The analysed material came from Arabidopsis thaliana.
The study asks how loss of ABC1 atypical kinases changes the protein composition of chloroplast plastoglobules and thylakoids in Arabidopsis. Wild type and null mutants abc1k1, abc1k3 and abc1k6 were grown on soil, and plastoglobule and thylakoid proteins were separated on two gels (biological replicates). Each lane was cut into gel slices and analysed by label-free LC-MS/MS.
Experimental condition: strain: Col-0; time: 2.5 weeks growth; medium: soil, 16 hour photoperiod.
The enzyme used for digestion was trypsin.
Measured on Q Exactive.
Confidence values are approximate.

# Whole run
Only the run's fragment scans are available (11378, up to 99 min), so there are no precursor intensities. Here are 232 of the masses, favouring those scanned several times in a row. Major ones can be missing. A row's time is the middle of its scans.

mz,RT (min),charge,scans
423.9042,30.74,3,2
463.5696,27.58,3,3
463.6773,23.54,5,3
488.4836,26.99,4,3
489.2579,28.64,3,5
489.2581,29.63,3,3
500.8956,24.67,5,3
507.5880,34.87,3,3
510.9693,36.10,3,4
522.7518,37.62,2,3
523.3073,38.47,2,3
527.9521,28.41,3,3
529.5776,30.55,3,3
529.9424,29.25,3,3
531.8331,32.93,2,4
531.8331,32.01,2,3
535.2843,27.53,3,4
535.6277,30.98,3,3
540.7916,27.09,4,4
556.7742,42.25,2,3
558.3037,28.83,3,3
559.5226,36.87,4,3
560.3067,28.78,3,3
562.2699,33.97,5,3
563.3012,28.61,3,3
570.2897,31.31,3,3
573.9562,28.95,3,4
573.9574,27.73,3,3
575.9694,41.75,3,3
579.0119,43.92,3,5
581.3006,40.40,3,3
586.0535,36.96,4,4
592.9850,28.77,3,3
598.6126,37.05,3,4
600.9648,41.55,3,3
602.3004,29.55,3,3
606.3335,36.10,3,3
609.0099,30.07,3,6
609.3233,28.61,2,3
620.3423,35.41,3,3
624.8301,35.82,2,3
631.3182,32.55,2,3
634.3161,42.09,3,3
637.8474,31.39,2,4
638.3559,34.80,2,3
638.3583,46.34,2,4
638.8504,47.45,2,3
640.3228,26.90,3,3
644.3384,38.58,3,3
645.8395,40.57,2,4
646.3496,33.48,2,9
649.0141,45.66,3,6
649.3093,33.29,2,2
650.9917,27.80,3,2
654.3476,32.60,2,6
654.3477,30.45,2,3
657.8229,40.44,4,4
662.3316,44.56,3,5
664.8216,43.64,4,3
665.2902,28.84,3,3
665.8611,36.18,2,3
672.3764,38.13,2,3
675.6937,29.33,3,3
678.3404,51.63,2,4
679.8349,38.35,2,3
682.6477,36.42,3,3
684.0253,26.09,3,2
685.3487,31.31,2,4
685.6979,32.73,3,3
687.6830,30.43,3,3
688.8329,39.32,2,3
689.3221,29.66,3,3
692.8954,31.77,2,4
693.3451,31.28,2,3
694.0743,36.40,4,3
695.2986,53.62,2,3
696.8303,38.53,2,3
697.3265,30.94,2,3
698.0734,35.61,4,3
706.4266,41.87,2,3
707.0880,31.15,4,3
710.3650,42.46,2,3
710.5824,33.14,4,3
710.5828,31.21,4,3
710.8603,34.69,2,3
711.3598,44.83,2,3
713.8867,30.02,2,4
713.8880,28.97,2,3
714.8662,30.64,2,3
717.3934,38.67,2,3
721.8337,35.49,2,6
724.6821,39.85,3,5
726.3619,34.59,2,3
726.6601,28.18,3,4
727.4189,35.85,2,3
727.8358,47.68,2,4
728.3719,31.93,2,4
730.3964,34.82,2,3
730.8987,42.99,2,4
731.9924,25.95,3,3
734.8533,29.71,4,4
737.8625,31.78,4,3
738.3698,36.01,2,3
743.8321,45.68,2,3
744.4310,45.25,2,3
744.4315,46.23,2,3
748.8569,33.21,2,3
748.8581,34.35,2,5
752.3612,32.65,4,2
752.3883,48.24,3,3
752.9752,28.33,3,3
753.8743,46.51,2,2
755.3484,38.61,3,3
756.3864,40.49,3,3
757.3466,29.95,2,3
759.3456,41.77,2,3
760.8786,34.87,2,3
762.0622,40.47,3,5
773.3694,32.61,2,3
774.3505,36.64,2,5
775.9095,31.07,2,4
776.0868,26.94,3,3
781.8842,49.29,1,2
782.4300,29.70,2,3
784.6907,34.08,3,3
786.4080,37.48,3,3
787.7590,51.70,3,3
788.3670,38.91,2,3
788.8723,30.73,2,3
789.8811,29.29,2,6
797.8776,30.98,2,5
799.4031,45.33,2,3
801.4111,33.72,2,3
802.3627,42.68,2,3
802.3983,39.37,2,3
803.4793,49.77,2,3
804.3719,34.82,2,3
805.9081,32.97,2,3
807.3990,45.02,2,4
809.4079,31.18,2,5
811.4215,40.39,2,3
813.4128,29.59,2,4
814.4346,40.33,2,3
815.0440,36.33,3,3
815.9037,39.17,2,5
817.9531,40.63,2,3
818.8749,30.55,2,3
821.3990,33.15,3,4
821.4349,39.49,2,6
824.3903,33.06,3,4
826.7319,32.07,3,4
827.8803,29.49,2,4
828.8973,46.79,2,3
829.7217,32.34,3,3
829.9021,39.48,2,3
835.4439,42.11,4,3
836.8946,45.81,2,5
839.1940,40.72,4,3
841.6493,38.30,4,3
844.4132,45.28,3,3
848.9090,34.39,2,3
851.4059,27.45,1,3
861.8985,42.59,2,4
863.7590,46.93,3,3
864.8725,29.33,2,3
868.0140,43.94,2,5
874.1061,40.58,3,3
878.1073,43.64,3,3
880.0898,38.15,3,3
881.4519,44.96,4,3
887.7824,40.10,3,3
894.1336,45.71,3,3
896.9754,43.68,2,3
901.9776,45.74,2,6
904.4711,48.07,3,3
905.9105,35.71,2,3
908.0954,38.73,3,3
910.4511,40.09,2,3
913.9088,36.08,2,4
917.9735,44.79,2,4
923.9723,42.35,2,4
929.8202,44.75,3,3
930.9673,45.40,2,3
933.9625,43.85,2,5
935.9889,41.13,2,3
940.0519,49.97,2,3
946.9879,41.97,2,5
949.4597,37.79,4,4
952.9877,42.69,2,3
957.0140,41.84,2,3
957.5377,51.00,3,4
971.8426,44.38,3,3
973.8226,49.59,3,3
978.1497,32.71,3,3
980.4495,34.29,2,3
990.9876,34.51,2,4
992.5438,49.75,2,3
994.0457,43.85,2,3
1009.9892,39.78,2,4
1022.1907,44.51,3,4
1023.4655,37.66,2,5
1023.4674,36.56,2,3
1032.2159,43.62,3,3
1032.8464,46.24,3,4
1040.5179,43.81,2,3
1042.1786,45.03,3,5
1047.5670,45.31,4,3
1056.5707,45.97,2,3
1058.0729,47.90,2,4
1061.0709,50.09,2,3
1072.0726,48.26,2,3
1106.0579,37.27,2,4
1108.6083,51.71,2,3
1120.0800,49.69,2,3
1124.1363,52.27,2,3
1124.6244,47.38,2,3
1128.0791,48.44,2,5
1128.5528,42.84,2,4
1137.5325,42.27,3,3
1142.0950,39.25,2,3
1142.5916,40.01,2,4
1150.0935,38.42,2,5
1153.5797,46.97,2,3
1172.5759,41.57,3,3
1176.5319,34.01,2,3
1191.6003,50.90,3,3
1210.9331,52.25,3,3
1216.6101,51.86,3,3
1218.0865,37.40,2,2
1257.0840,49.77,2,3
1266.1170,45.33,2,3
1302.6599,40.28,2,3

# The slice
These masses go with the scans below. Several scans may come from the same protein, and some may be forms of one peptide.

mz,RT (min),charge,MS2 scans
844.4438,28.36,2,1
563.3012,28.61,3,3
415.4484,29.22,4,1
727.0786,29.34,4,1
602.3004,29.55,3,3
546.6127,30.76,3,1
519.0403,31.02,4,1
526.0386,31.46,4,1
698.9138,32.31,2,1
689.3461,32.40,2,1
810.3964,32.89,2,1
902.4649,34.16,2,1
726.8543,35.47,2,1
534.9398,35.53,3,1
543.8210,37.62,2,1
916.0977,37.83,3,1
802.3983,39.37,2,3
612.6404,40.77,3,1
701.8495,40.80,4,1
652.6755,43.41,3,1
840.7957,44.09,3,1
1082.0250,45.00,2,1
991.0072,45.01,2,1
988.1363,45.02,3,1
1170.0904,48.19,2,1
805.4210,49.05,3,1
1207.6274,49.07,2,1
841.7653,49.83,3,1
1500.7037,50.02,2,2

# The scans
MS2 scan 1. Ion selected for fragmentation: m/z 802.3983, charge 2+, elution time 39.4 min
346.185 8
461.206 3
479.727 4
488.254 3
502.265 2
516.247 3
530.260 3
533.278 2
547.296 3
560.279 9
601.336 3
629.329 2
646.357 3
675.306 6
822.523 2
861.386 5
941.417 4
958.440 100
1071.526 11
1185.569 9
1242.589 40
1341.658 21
Shortlist:
#1 VYVGNLPWDVDNGR (confidence 0.99)
From: 31 kDa ribonucleoprotein, chloroplastic (CP31A, Q04836)
Peak identities:
m/z 346.185: y3+
m/z 461.206: y4+
m/z 560.279: y5+
m/z 675.306: y6+
m/z 861.386: y7+
m/z 958.440: y8+
m/z 479.727: y8++
m/z 1071.526: y9+
m/z 1185.569: y10+
m/z 1242.589: y11+
m/z 1341.658: y12+
m/z 533.278: b5+
m/z 646.357: b6+
m/z 941.417: y8-NH3+
m/z 516.247: b5-NH3+
m/z 629.329: b6-NH3+

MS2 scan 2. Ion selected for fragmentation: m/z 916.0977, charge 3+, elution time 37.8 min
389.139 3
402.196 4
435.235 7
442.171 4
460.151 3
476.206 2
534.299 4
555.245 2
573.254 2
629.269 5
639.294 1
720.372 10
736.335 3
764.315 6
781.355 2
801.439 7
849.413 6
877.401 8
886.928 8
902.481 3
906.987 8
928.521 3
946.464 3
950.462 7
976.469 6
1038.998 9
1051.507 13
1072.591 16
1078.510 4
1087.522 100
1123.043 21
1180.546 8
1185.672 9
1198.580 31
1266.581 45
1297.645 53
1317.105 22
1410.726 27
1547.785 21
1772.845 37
Shortlist: unidentified

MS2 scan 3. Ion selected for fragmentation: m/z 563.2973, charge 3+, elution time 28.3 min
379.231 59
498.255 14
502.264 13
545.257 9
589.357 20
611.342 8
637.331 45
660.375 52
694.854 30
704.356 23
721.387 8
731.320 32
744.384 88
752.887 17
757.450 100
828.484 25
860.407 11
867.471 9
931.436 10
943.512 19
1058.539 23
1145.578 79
Shortlist:
#1 TVVDKSDDAPAETVLK (confidence 0.99)
From: Membrane steroid-binding protein 1 (MSBP1, Q9XFM6)
Peak identities:
m/z 589.357: y5+
m/z 757.450: y7+
m/z 379.231: y7++
m/z 828.484: y8+
m/z 943.512: y9+
m/z 1058.539: y10+
m/z 1145.578: y11+
m/z 637.331: y12++
m/z 694.854: y13++
m/z 744.384: y14++
m/z 860.407: b8+
m/z 931.436: b9+
m/z 498.255: int PAETV
m/z 611.342: int PAETVL

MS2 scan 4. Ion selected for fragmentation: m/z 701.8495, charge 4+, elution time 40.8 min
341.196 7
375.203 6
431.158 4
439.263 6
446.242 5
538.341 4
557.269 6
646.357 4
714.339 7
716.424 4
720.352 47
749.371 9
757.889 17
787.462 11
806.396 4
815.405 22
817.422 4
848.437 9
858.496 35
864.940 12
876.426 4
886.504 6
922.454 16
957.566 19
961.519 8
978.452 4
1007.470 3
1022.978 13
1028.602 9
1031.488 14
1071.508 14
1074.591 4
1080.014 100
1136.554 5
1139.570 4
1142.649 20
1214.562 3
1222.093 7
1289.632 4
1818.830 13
Shortlist:
#1 VYVGNLPW[+31.9898]DVDNGRLEQLFSEHGK (confidence 0.40)
#2 anything else (confidence 0.60)
From: 31 kDa ribonucleoprotein, chloroplastic (CP31A, Q04836), if the peptide is right
Peak identities:
m/z 341.196: y3+
m/z 557.269: y5+
m/z 817.422: y7+
m/z 757.889: y13++
m/z 815.405: y14++
m/z 864.940: y15++
m/z 922.454: y16++
m/z 1031.488: y17++
m/z 1080.014: y18++
m/z 720.352: y18+++
m/z 1136.554: y19++
m/z 1222.093: y21++
m/z 646.357: b6+
m/z 749.371: y13-NH3++
m/z 806.396: y14-H2O++
m/z 1022.978: y17-NH3++
m/z 1071.508: y18-NH3++
m/z 431.158: int PW[+31.9898]D

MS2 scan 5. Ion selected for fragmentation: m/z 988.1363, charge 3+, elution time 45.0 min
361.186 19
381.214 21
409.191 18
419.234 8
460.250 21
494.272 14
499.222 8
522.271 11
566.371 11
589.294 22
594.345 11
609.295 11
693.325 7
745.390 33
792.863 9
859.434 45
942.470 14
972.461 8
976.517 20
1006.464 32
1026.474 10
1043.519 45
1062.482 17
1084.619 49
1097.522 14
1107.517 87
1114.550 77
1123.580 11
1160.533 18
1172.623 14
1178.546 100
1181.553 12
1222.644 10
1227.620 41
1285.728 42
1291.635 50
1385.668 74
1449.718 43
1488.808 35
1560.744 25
Shortlist:
#1 GFGFISFESAENVQSALATM[+15.9949]NGVEVEGR (confidence 0.99)
From: RNA-binding protein CP33, chloroplastic (CP33, Q39061)
Peak identities:
m/z 361.186: y3+
m/z 460.250: y4+
m/z 589.294: y5+
m/z 745.390: y7+
m/z 859.434: y8+
m/z 1006.464: y9+
m/z 1107.517: y10+
m/z 1178.546: y11+
m/z 1291.635: y12+
m/z 1449.718: y14+
m/z 409.191: b4+
m/z 522.271: b5+
m/z 609.295: b6+
m/z 972.461: b9+
m/z 942.470: y9-CH4SO+
m/z 1043.519: y10-CH4SO+
m/z 1114.550: y11-CH4SO+
m/z 1160.533: y11-H2O+
m/z 1560.744: y15-NH3+

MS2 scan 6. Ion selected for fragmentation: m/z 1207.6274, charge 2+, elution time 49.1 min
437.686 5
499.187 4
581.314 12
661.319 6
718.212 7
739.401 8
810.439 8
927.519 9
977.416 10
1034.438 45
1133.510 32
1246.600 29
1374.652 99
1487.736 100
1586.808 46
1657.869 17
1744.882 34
Shortlist:
#1 TAALLEASAVLGAIVGGGSDDEIER (confidence 0.90)
From: Heterodimeric geranylgeranyl pyrophosphate synthase large subunit 1, chloroplastic (GGPPS1, P34802)
Peak identities:
m/z 661.319: y5+
m/z 977.416: y9+
m/z 1034.438: y10+
m/z 1133.510: y11+
m/z 1246.600: y12+
m/z 1374.652: y14+
m/z 1487.736: y15+
m/z 1586.808: y16+
m/z 1744.882: y18+
m/z 927.519: b10+
m/z 739.401: b8-H2O+
m/z 810.439: b9-H2O+

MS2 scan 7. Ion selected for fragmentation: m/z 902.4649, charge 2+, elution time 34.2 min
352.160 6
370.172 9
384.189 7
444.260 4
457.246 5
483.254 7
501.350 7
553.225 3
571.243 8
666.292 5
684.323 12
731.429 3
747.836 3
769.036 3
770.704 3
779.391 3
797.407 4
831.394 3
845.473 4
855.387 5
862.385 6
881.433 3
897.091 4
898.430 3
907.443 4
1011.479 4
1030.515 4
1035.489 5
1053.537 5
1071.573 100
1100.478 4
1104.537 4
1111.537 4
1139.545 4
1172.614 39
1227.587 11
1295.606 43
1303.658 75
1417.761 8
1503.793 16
Shortlist:
#1 VNSSIMTPENTELIQK (confidence 0.90)
From: Protein TRIGALACTOSYLDIACYLGLYCEROL 2, chloroplastic (TGD2, Q9LTR2)
Peak identities:
m/z 731.429: y6+
m/z 845.473: y7+
m/z 1071.573: y9+
m/z 1172.614: y10+
m/z 1303.658: y11+
m/z 1503.793: y13+
m/z 370.172: b4-H2O+
m/z 483.254: b5-H2O+
m/z 684.323: int PENTEL

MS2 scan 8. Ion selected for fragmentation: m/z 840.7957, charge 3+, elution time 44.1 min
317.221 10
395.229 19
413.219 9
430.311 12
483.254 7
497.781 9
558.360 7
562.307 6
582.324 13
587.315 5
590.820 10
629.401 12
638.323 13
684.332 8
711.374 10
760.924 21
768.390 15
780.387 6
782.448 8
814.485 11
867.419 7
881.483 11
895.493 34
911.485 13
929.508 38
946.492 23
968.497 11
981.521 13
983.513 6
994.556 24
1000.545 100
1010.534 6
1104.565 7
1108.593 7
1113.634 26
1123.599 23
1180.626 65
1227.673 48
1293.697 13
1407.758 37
Shortlist:
#1 [+42.0106]-AVSIKPEAGVEGLNIADNAAQLIGK (confidence 0.45)
#2 anything else (confidence 0.55)
From: Cysteine synthase, chloroplastic/chromoplastic (OASB, P47999), if the peptide is right
Peak identities:
m/z 317.221: y3+
m/z 430.311: y4+
m/z 558.360: y5+
m/z 629.401: y6+
m/z 814.485: y8+
m/z 929.508: y9+
m/z 1000.545: y10+
m/z 1113.634: y11+
m/z 1227.673: y12+
m/z 895.493: b9+
m/z 994.556: b10+
m/z 497.781: b10++
m/z 1123.599: b11+
m/z 562.307: b11++
m/z 1180.626: b12+
m/z 590.820: b12++
m/z 1293.697: b13+
m/z 1407.758: b14+
m/z 760.924: b15++
m/z 946.492: b19++
m/z 911.485: y9-H2O+
m/z 983.513: y10-NH3+
m/z 981.521: y20-H2O++
m/z 395.229: b4-H2O+

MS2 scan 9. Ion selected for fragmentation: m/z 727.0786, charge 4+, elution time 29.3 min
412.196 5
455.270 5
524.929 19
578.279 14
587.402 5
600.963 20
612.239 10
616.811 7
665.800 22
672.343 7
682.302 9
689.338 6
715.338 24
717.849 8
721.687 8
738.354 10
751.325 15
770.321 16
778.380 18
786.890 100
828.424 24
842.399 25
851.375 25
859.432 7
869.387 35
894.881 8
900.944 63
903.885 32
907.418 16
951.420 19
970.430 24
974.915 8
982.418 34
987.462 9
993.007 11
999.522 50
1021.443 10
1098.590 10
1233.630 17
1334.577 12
Shortlist:
#1 DGSSHQGTVTSM[+15.9949]EPNEGTFVLHSENTK (confidence 0.90)
From: Signal recognition particle receptor subunit beta (C24_LOCUS21274, A0A5S9Y1P0)
Peak identities:
m/z 578.279: y5+
m/z 715.338: y6+
m/z 828.424: y7+
m/z 616.811: y11++
m/z 738.354: y13++
m/z 786.890: y14++
m/z 524.929: y14+++
m/z 612.239: b6+
m/z 869.387: b9+
m/z 970.430: b10+
m/z 672.343: y12-H2O++
m/z 778.380: y14-NH3++
m/z 842.399: y15-H2O++
m/z 851.375: b9-H2O+

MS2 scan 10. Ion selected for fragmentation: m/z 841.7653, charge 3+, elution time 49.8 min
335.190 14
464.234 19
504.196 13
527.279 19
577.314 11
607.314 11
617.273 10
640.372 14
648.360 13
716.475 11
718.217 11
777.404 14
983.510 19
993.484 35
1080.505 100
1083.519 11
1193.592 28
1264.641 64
Shortlist:
#1 NLDLAIVDEYIAISSEEAIETSK (confidence 0.99)
From: Cysteine synthase, chloroplastic/chromoplastic (OASB, P47999)
Peak identities:
m/z 335.190: y3+
m/z 464.234: y4+
m/z 577.314: y5+
m/z 648.360: y6+
m/z 777.404: y7+
m/z 993.484: y9+
m/z 1080.505: y10+
m/z 1193.592: y11+
m/z 1264.641: y12+
m/z 527.279: b5+
m/z 640.372: b6+
m/z 983.510: b9+

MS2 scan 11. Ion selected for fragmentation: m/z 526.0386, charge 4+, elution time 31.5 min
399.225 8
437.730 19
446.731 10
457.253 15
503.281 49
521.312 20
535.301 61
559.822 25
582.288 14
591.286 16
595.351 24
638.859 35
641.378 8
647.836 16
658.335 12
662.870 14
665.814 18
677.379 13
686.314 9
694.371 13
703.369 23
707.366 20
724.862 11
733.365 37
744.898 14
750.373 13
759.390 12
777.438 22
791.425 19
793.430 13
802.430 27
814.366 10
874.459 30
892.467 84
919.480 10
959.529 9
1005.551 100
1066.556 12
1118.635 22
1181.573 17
Shortlist:
#1 VIGVEPTESAILS[+27.9949]GGKPGPHK (confidence 0.40)
#2 anything else (confidence 0.60)
From: Cysteine synthase, chloroplastic/chromoplastic (OASB, P47999), if the peptide is right
Peak identities:
m/z 535.301: y5+
m/z 777.438: y8+
m/z 892.467: y9+
m/z 446.731: y9++
m/z 1005.551: y10+
m/z 503.281: y10++
m/z 1118.635: y11+
m/z 559.822: y11++
m/z 638.859: y13++
m/z 703.369: y14++
m/z 802.430: y16++
m/z 595.351: b6+
m/z 874.459: y9-H2O+
m/z 437.730: y9-H2O++
m/z 694.371: y14-H2O++
m/z 744.898: y15-H2O++
m/z 793.430: y16-H2O++
m/z 399.225: int IGVE

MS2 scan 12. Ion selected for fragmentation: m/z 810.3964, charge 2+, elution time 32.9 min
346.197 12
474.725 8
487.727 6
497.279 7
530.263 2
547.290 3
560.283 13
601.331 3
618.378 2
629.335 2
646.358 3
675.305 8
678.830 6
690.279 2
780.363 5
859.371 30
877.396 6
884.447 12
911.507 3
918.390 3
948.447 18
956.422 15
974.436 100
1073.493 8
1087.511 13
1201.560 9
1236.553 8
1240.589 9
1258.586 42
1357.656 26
Against scan 1, this peptide measures about 16.00 Da heavier. Shared peaks include scan 1's b6+, y5+ and y6+. Shifted by that mass, divided by the ion's charge: scan 1's y7+ to 877.396, y8+ to 974.436, y8++ to 487.727, y9+ to 1087.511, y10+ to 1201.560.
Shortlist:
#1 VYVGNLPW[+15.9949]DVDNGR (confidence 0.70)
#2 anything else (confidence 0.30)
From: 31 kDa ribonucleoprotein, chloroplastic (CP31A, Q04836), if the peptide is right
Peak identities:
m/z 560.283: y5+
m/z 675.305: y6+
m/z 877.396: y7+
m/z 974.436: y8+
m/z 487.727: y8++
m/z 1087.511: y9+
m/z 1201.560: y10+
m/z 1258.586: y11+
m/z 1357.656: y12+
m/z 646.358: b6+
m/z 859.371: y7-H2O+
m/z 956.422: y8-H2O+
m/z 1240.589: y11-H2O+
m/z 629.335: b6-NH3+

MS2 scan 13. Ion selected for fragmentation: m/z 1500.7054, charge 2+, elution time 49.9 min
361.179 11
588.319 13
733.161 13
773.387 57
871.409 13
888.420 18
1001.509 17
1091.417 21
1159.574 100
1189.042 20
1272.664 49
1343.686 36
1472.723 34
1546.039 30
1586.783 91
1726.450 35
Shortlist:
#1 GFGFVTM[+15.9949]SDVDELNEAISALDGQNLEGR (confidence 0.90)
From: 31 kDa ribonucleoprotein, chloroplastic (CP31A, Q04836)
Peak identities:
m/z 361.179: y3+
m/z 588.319: y5+
m/z 773.387: y7+
m/z 888.420: y8+
m/z 1001.509: y9+
m/z 1159.574: y11+
m/z 1272.664: y12+
m/z 1343.686: y13+
m/z 1472.723: y14+
m/z 1586.783: y15+

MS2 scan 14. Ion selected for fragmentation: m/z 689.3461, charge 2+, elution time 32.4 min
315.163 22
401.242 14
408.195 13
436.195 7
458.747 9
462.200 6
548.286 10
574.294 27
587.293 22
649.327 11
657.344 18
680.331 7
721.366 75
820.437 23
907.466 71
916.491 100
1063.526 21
Shortlist:
#1 SVQM[+15.9949]PGLTWGASK (confidence 0.90)
From: Elongation factor 1-beta 1 (At5g12110, Q84WM9)
Peak identities:
m/z 548.286: y5+
m/z 649.327: y6+
m/z 916.491: y9+
m/z 458.747: y9++
m/z 1063.526: y10+
m/z 315.163: b3+
m/z 462.200: b4+
m/z 587.293: y11-H2O++
m/z 657.344: precursor-CH4SO++
m/z 680.331: precursor-H2O++

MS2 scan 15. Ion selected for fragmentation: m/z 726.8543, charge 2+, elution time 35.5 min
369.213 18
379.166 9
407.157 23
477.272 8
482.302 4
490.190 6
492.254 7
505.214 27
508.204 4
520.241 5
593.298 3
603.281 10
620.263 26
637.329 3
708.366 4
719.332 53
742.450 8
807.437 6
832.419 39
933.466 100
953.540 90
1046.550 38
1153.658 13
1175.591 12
Shortlist: no peptide assigned

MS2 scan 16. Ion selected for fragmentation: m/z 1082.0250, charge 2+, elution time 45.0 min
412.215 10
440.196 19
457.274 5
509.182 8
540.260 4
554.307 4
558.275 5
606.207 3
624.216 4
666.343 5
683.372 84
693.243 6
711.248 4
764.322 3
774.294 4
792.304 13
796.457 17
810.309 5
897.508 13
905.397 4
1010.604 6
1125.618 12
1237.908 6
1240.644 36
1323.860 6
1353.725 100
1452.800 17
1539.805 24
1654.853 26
Shortlist:
#1 DTEYDSVLDDLTLPENVPK (confidence 0.99)
From: Gamma carbonic anhydrase 3, mitochondrial (GAMMACA3, Q94AU7)
Peak identities:
m/z 457.274: y4+
m/z 683.372: y6+
m/z 796.457: y7+
m/z 897.508: y8+
m/z 1125.618: y10+
m/z 1240.644: y11+
m/z 1353.725: y12+
m/z 1452.800: y13+
m/z 1654.853: y15+
m/z 509.182: b4+
m/z 624.216: b5+
m/z 711.248: b6+
m/z 810.309: b7+
m/z 666.343: y6-NH3+
m/z 554.307: y10-H2O++
m/z 606.207: b5-H2O+
m/z 693.243: b6-H2O+
m/z 792.304: b7-H2O+
m/z 905.397: b8-H2O+

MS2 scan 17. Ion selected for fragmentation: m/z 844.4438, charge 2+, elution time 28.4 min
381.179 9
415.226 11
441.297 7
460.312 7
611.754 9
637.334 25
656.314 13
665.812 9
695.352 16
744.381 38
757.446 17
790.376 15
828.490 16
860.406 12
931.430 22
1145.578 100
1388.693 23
Same neutral mass as scan 3, in a different charge state and at about the same time. The peaks in common include that scan's b8+, b9+, y7+, y8+, y11+, y12++ and y14++.
Shortlist:
#1 TVVDKSDDAPAETVLK (confidence 0.90)
From: Membrane steroid-binding protein 1 (MSBP1, Q9XFM6)
Peak identities:
m/z 460.312: y4+
m/z 757.446: y7+
m/z 828.490: y8+
m/z 1145.578: y11+
m/z 637.334: y12++
m/z 1388.693: y13+
m/z 744.381: y14++
m/z 415.226: b4+
m/z 860.406: b8+
m/z 931.430: b9+
m/z 656.314: b13-H2O++

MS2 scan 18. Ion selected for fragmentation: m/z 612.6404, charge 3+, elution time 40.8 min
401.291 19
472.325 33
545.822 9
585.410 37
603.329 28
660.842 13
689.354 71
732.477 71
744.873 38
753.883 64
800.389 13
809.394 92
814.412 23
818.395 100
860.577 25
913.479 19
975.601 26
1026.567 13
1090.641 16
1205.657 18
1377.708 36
Shortlist:
#1 SLEEGDDDDKFLALLR (confidence 0.99)
From: Annexin D1 (ANN1, Q9SYT0)
Peak identities:
m/z 401.291: y3+
m/z 472.325: y4+
m/z 585.410: y5+
m/z 732.477: y6+
m/z 860.577: y7+
m/z 975.601: y8+
m/z 1090.641: y9+
m/z 545.822: y9++
m/z 1205.657: y10+
m/z 603.329: y10++
m/z 660.842: y11++
m/z 1377.708: y12+
m/z 689.354: y12++
m/z 753.883: y13++
m/z 818.395: y14++
m/z 744.873: y13-H2O++
m/z 809.394: y14-H2O++

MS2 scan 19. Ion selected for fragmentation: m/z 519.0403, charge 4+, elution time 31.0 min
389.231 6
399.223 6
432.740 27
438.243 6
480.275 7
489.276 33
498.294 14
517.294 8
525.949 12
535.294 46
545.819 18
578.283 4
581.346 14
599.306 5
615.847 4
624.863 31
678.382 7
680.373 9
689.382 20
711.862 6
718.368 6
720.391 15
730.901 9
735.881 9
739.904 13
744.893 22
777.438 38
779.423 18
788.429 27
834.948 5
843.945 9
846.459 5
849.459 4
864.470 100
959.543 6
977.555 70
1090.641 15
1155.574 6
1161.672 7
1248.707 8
Shortlist:
#1 VIGVEPTESAILSGGKPGPHK (confidence 0.99)
From: Cysteine synthase, chloroplastic/chromoplastic (OASB, P47999)
Peak identities:
m/z 438.243: y4+
m/z 535.294: y5+
m/z 777.438: y8+
m/z 864.470: y9+
m/z 432.740: y9++
m/z 977.555: y10+
m/z 489.276: y10++
m/z 1090.641: y11+
m/z 545.819: y11++
m/z 1161.672: y12+
m/z 581.346: y12++
m/z 1248.707: y13+
m/z 624.863: y13++
m/z 689.382: y14++
m/z 739.904: y15++
m/z 788.429: y16++
m/z 525.949: y16+++
m/z 498.294: b5+
m/z 846.459: y9-H2O+
m/z 959.543: y10-H2O+
m/z 615.847: y13-H2O++
m/z 680.373: y14-H2O++
m/z 730.901: y15-H2O++
m/z 779.423: y16-H2O++
m/z 843.945: y17-H2O++
m/z 480.275: b5-H2O+
m/z 678.382: b7-H2O+
m/z 399.223: int IGVE
m/z 599.306: int PTESAI

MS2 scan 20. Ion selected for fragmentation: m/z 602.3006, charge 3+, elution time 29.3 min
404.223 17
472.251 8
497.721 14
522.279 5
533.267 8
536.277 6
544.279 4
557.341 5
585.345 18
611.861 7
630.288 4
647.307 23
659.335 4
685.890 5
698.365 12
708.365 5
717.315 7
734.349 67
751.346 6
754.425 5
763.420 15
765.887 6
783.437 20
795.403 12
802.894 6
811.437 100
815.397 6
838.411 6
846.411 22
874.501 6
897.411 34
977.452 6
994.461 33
Shortlist:
#1 LSDRLPEPYSNESAAR (confidence 0.99)
From: Cytochrome c1 2, heme protein, mitochondrial (CYC1-2, Q9FKS5)
Peak identities:
m/z 404.223: y4+
m/z 533.267: y5+
m/z 647.307: y6+
m/z 734.349: y7+
m/z 897.411: y8+
m/z 994.461: y9+
m/z 802.894: y14++
m/z 846.411: y15++
m/z 472.251: b4+
m/z 585.345: b5+
m/z 811.437: b7+
m/z 536.277: b9++
m/z 630.288: y6-NH3+
m/z 717.315: y7-NH3+
m/z 977.452: y9-NH3+
m/z 557.341: a5+
m/z 783.437: a7+

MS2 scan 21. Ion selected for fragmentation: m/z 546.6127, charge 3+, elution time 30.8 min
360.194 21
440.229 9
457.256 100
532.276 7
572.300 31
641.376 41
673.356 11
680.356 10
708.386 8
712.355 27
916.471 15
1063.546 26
Shortlist:
#1 TLM[+15.9949]NVFDKTPNVDK (confidence 0.90)
From: Gamma carbonic anhydrase 3, mitochondrial (GAMMACA3, Q94AU7)
Peak identities:
m/z 572.300: y5+
m/z 673.356: y6+
m/z 916.471: y8+
m/z 1063.546: y9+
m/z 532.276: y9++
m/z 712.355: y12++
m/z 680.356: y12-CH4SO++

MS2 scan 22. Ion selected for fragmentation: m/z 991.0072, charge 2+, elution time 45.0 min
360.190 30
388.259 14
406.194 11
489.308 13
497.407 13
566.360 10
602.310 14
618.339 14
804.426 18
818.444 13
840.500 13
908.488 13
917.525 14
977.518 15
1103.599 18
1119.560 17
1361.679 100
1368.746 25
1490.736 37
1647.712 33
Shortlist:
#1 LTYLEGNSWLWETAGLK (confidence 0.99)
From: Metallo-hydrolase/oxidoreductase superfamily protein (T3M22.5, Q9C535)
Peak identities:
m/z 388.259: y4+
m/z 489.308: y5+
m/z 618.339: y6+
m/z 804.426: y7+
m/z 917.525: y8+
m/z 1103.599: y9+
m/z 1361.679: y12+
m/z 1490.736: y13+
m/z 360.190: b3-H2O+
m/z 602.310: b5-H2O+

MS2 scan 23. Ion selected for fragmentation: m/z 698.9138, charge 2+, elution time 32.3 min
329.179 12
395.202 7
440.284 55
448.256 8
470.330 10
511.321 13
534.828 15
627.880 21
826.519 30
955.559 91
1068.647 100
Shortlist:
#1 AASVIEEARPLLK (confidence 0.90)
From: Protein TRIGALACTOSYLDIACYLGLYCEROL 2, chloroplastic (TGD2, Q9LTR2)
Peak identities:
m/z 470.330: y4+
m/z 826.519: y7+
m/z 955.559: y8+
m/z 1068.647: y9+
m/z 534.828: y9++
m/z 627.880: y11++
m/z 329.179: b4+

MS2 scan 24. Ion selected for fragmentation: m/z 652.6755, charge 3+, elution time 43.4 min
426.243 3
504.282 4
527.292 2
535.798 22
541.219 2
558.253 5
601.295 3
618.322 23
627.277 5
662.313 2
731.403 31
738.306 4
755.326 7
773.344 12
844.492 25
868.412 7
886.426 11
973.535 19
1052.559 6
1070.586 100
Shortlist:
#1 ASGLNDSQIPEILNEISR (confidence 0.90)
From: Ribosomal RNA small subunit methyltransferase J (MAH20.10, Q93VT6)
Peak identities:
m/z 504.282: y4+
m/z 618.322: y5+
m/z 731.403: y6+
m/z 844.492: y7+
m/z 973.535: y8+
m/z 1070.586: y9+
m/z 535.798: y9++
m/z 558.253: b6+
m/z 773.344: b8+
m/z 886.426: b9+
m/z 601.295: y5-NH3+
m/z 541.219: b6-NH3+
m/z 627.277: b7-H2O+
m/z 755.326: b8-H2O+
m/z 868.412: b9-H2O+

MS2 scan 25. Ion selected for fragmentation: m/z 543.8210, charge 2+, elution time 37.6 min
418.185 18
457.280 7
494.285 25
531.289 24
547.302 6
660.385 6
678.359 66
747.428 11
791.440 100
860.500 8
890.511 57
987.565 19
Shortlist:
#1 VPVLFIAGDR (confidence 0.99)
From: Carboxymethylenebutenolidase homolog (At1g35420, F4HYC8)
Peak identities:
m/z 531.289: y5+
m/z 678.359: y6+
m/z 791.440: y7+
m/z 890.511: y8+
m/z 987.565: y9+
m/z 494.285: y9++
m/z 457.280: int PVLF

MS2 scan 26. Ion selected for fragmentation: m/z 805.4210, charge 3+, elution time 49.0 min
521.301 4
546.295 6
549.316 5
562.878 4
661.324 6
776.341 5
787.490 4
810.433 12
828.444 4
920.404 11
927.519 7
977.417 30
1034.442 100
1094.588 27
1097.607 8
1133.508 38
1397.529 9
Same neutral mass as scan 6, in a different charge state and at about the same time. The peaks in common include scan 6's b10+, y5+, y9+, y10+ and y11+.
Shortlist:
#1 TAALLEASAVLGAIVGGGSDDEIER (confidence 0.90)
From: Heterodimeric geranylgeranyl pyrophosphate synthase large subunit 1, chloroplastic (GGPPS1, P34802)
Peak identities:
m/z 546.295: y4+
m/z 661.324: y5+
m/z 776.341: y6+
m/z 920.404: y8+
m/z 977.417: y9+
m/z 1034.442: y10+
m/z 1133.508: y11+
m/z 828.444: b9+
m/z 927.519: b10+
m/z 1097.607: b12+
m/z 810.433: b9-H2O+

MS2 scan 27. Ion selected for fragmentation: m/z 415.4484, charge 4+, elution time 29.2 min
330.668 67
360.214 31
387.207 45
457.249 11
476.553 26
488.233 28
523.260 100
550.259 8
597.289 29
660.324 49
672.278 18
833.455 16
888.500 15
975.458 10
Shortlist:
#1 DVNHFASDIHYQGR (confidence 0.90)
From: Ubiquinol oxidase 1a, mitochondrial (AOX1A, Q39219)
Peak identities:
m/z 523.260: y4+
m/z 660.324: y5+
m/z 330.668: y5++
m/z 387.207: y6++
m/z 975.458: y8+
m/z 488.233: y8++
m/z 597.289: y10++
m/z 476.553: b12+++

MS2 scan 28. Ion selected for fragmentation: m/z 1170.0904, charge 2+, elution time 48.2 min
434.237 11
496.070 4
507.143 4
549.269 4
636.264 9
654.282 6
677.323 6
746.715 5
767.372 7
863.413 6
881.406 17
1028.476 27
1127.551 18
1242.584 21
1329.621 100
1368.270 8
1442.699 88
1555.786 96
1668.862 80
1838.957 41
Shortlist:
#1 NNNGTGLLLLSDVFGFQDSATR (confidence 0.99)
From: Carboxymethylenebutenolidase homolog (At1g35420, F4HYC8)
Peak identities:
m/z 434.237: y4+
m/z 549.269: y5+
m/z 677.323: y6+
m/z 881.406: y8+
m/z 1028.476: y9+
m/z 1127.551: y10+
m/z 1242.584: y11+
m/z 1329.621: y12+
m/z 1442.699: y13+
m/z 1555.786: y14+
m/z 1668.862: y15+
m/z 1838.957: y17+
m/z 863.413: y8-H2O+
m/z 654.282: b7-NH3+
m/z 767.372: b8-NH3+

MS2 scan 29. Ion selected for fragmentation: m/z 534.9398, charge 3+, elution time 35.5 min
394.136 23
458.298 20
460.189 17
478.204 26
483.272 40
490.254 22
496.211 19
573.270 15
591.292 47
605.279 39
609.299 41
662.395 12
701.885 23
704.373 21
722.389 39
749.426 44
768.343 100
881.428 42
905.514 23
Shortlist:
#1 EQHTLIIYDDLS[+27.9949]K (confidence 0.85)
#2 anything else (confidence 0.15)
From: ATP synthase subunit alpha, chloroplastic (atpA, P56757)
Peak identities:
m/z 490.254: y4+
m/z 605.279: y5+
m/z 768.343: y6+
m/z 881.428: y7+
m/z 496.211: b4+
m/z 609.299: b5+
m/z 722.389: b6+
m/z 478.204: b4-H2O+
m/z 591.292: b5-H2O+
m/z 704.373: b6-H2O+

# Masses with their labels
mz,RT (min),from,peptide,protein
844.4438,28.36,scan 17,TVVDKSDDAPAETVLK,MSBP1
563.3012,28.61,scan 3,TVVDKSDDAPAETVLK,MSBP1
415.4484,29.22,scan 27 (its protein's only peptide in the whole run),DVNHFASDIHYQGR,AOX1A (rests on one peptide)
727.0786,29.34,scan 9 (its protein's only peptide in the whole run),DGSSHQGTVTSM[+15.9949]EPNEGTFVLHSENTK,Signal recognition particle receptor subunit beta (A0A5S9Y1P0) (rests on one peptide)
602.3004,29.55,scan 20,LSDRLPEPYSNESAAR,CYC1-2
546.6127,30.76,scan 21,TLM[+15.9949]NVFDKTPNVDK,GAMMACA3
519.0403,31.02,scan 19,VIGVEPTESAILSGGKPGPHK,OASB
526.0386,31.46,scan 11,VIGVEPTESAILS[+27.9949]GGKPGPHK (only a guess),"OASB, if the peptide is right"
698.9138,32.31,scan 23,AASVIEEARPLLK,TGD2
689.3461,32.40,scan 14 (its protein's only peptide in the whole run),SVQM[+15.9949]PGLTWGASK,At5g12110 (rests on one peptide)
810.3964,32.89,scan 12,VYVGNLPW[+15.9949]DVDNGR (uncertain),"CP31A, if the peptide is right"
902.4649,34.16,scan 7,VNSSIMTPENTELIQK,TGD2
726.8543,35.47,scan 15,unlabelled,-
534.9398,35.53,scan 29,EQHTLIIYDDLS[+27.9949]K,atpA
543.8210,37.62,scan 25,VPVLFIAGDR,Carboxymethylenebutenolidase homolog (F4HYC8)
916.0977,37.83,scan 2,unlabelled,-
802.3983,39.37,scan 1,VYVGNLPWDVDNGR,CP31A
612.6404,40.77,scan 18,SLEEGDDDDKFLALLR,ANN1
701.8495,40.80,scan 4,VYVGNLPW[+31.9898]DVDNGRLEQLFSEHGK (only a guess),"CP31A, if the peptide is right"
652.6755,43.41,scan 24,ASGLNDSQIPEILNEISR,MAH20.10
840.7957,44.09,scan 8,[+42.0106]-AVSIKPEAGVEGLNIADNAAQLIGK (only a guess),"OASB, if the peptide is right"
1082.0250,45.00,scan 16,DTEYDSVLDDLTLPENVPK,GAMMACA3
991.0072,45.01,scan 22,LTYLEGNSWLWETAGLK,T3M22.5
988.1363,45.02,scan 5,GFGFISFESAENVQSALATM[+15.9949]NGVEVEGR,CP33
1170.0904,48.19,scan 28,NNNGTGLLLLSDVFGFQDSATR,Carboxymethylenebutenolidase homolog (F4HYC8)
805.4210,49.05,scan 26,TAALLEASAVLGAIVGGGSDDEIER,GGPPS1
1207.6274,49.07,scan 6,TAALLEASAVLGAIVGGGSDDEIER,GGPPS1
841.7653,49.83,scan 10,NLDLAIVDEYIAISSEEAIETSK,OASB
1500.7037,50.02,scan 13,GFGFVTM[+15.9949]SDVDELNEAISALDGQNLEGR,CP31A

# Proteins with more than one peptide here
- Scans 1 and 13: 2 peptides of 31 kDa ribonucleoprotein, chloroplastic (CP31A, Q04836). These scans cover residues 246-259 and 286-313 of its 329 residues. Scans 4 and 12 may belong here too.
- Scans 7 and 23: 2 peptides of Protein TRIGALACTOSYLDIACYLGLYCEROL 2, chloroplastic (TGD2, Q9LTR2). These scans cover residues 269-281 and 323-338 of its 381 residues.
- Scans 10 and 19: 2 peptides of Cysteine synthase, chloroplastic/chromoplastic (OASB, P47999). These scans cover residues 272-292 and 304-326 of its 392 residues. Scans 8 and 11 may belong here too.
- Scans 16 and 21: 2 peptides of Gamma carbonic anhydrase 3, mitochondrial (GAMMACA3, Q94AU7). These scans cover residues 44-57 and 238-256 of its 258 residues.
- Scans 25 and 28: 2 peptides of Carboxymethylenebutenolidase homolog (At1g35420, F4HYC8). These scans cover residues 110-131 and 245-254 of its 315 residues.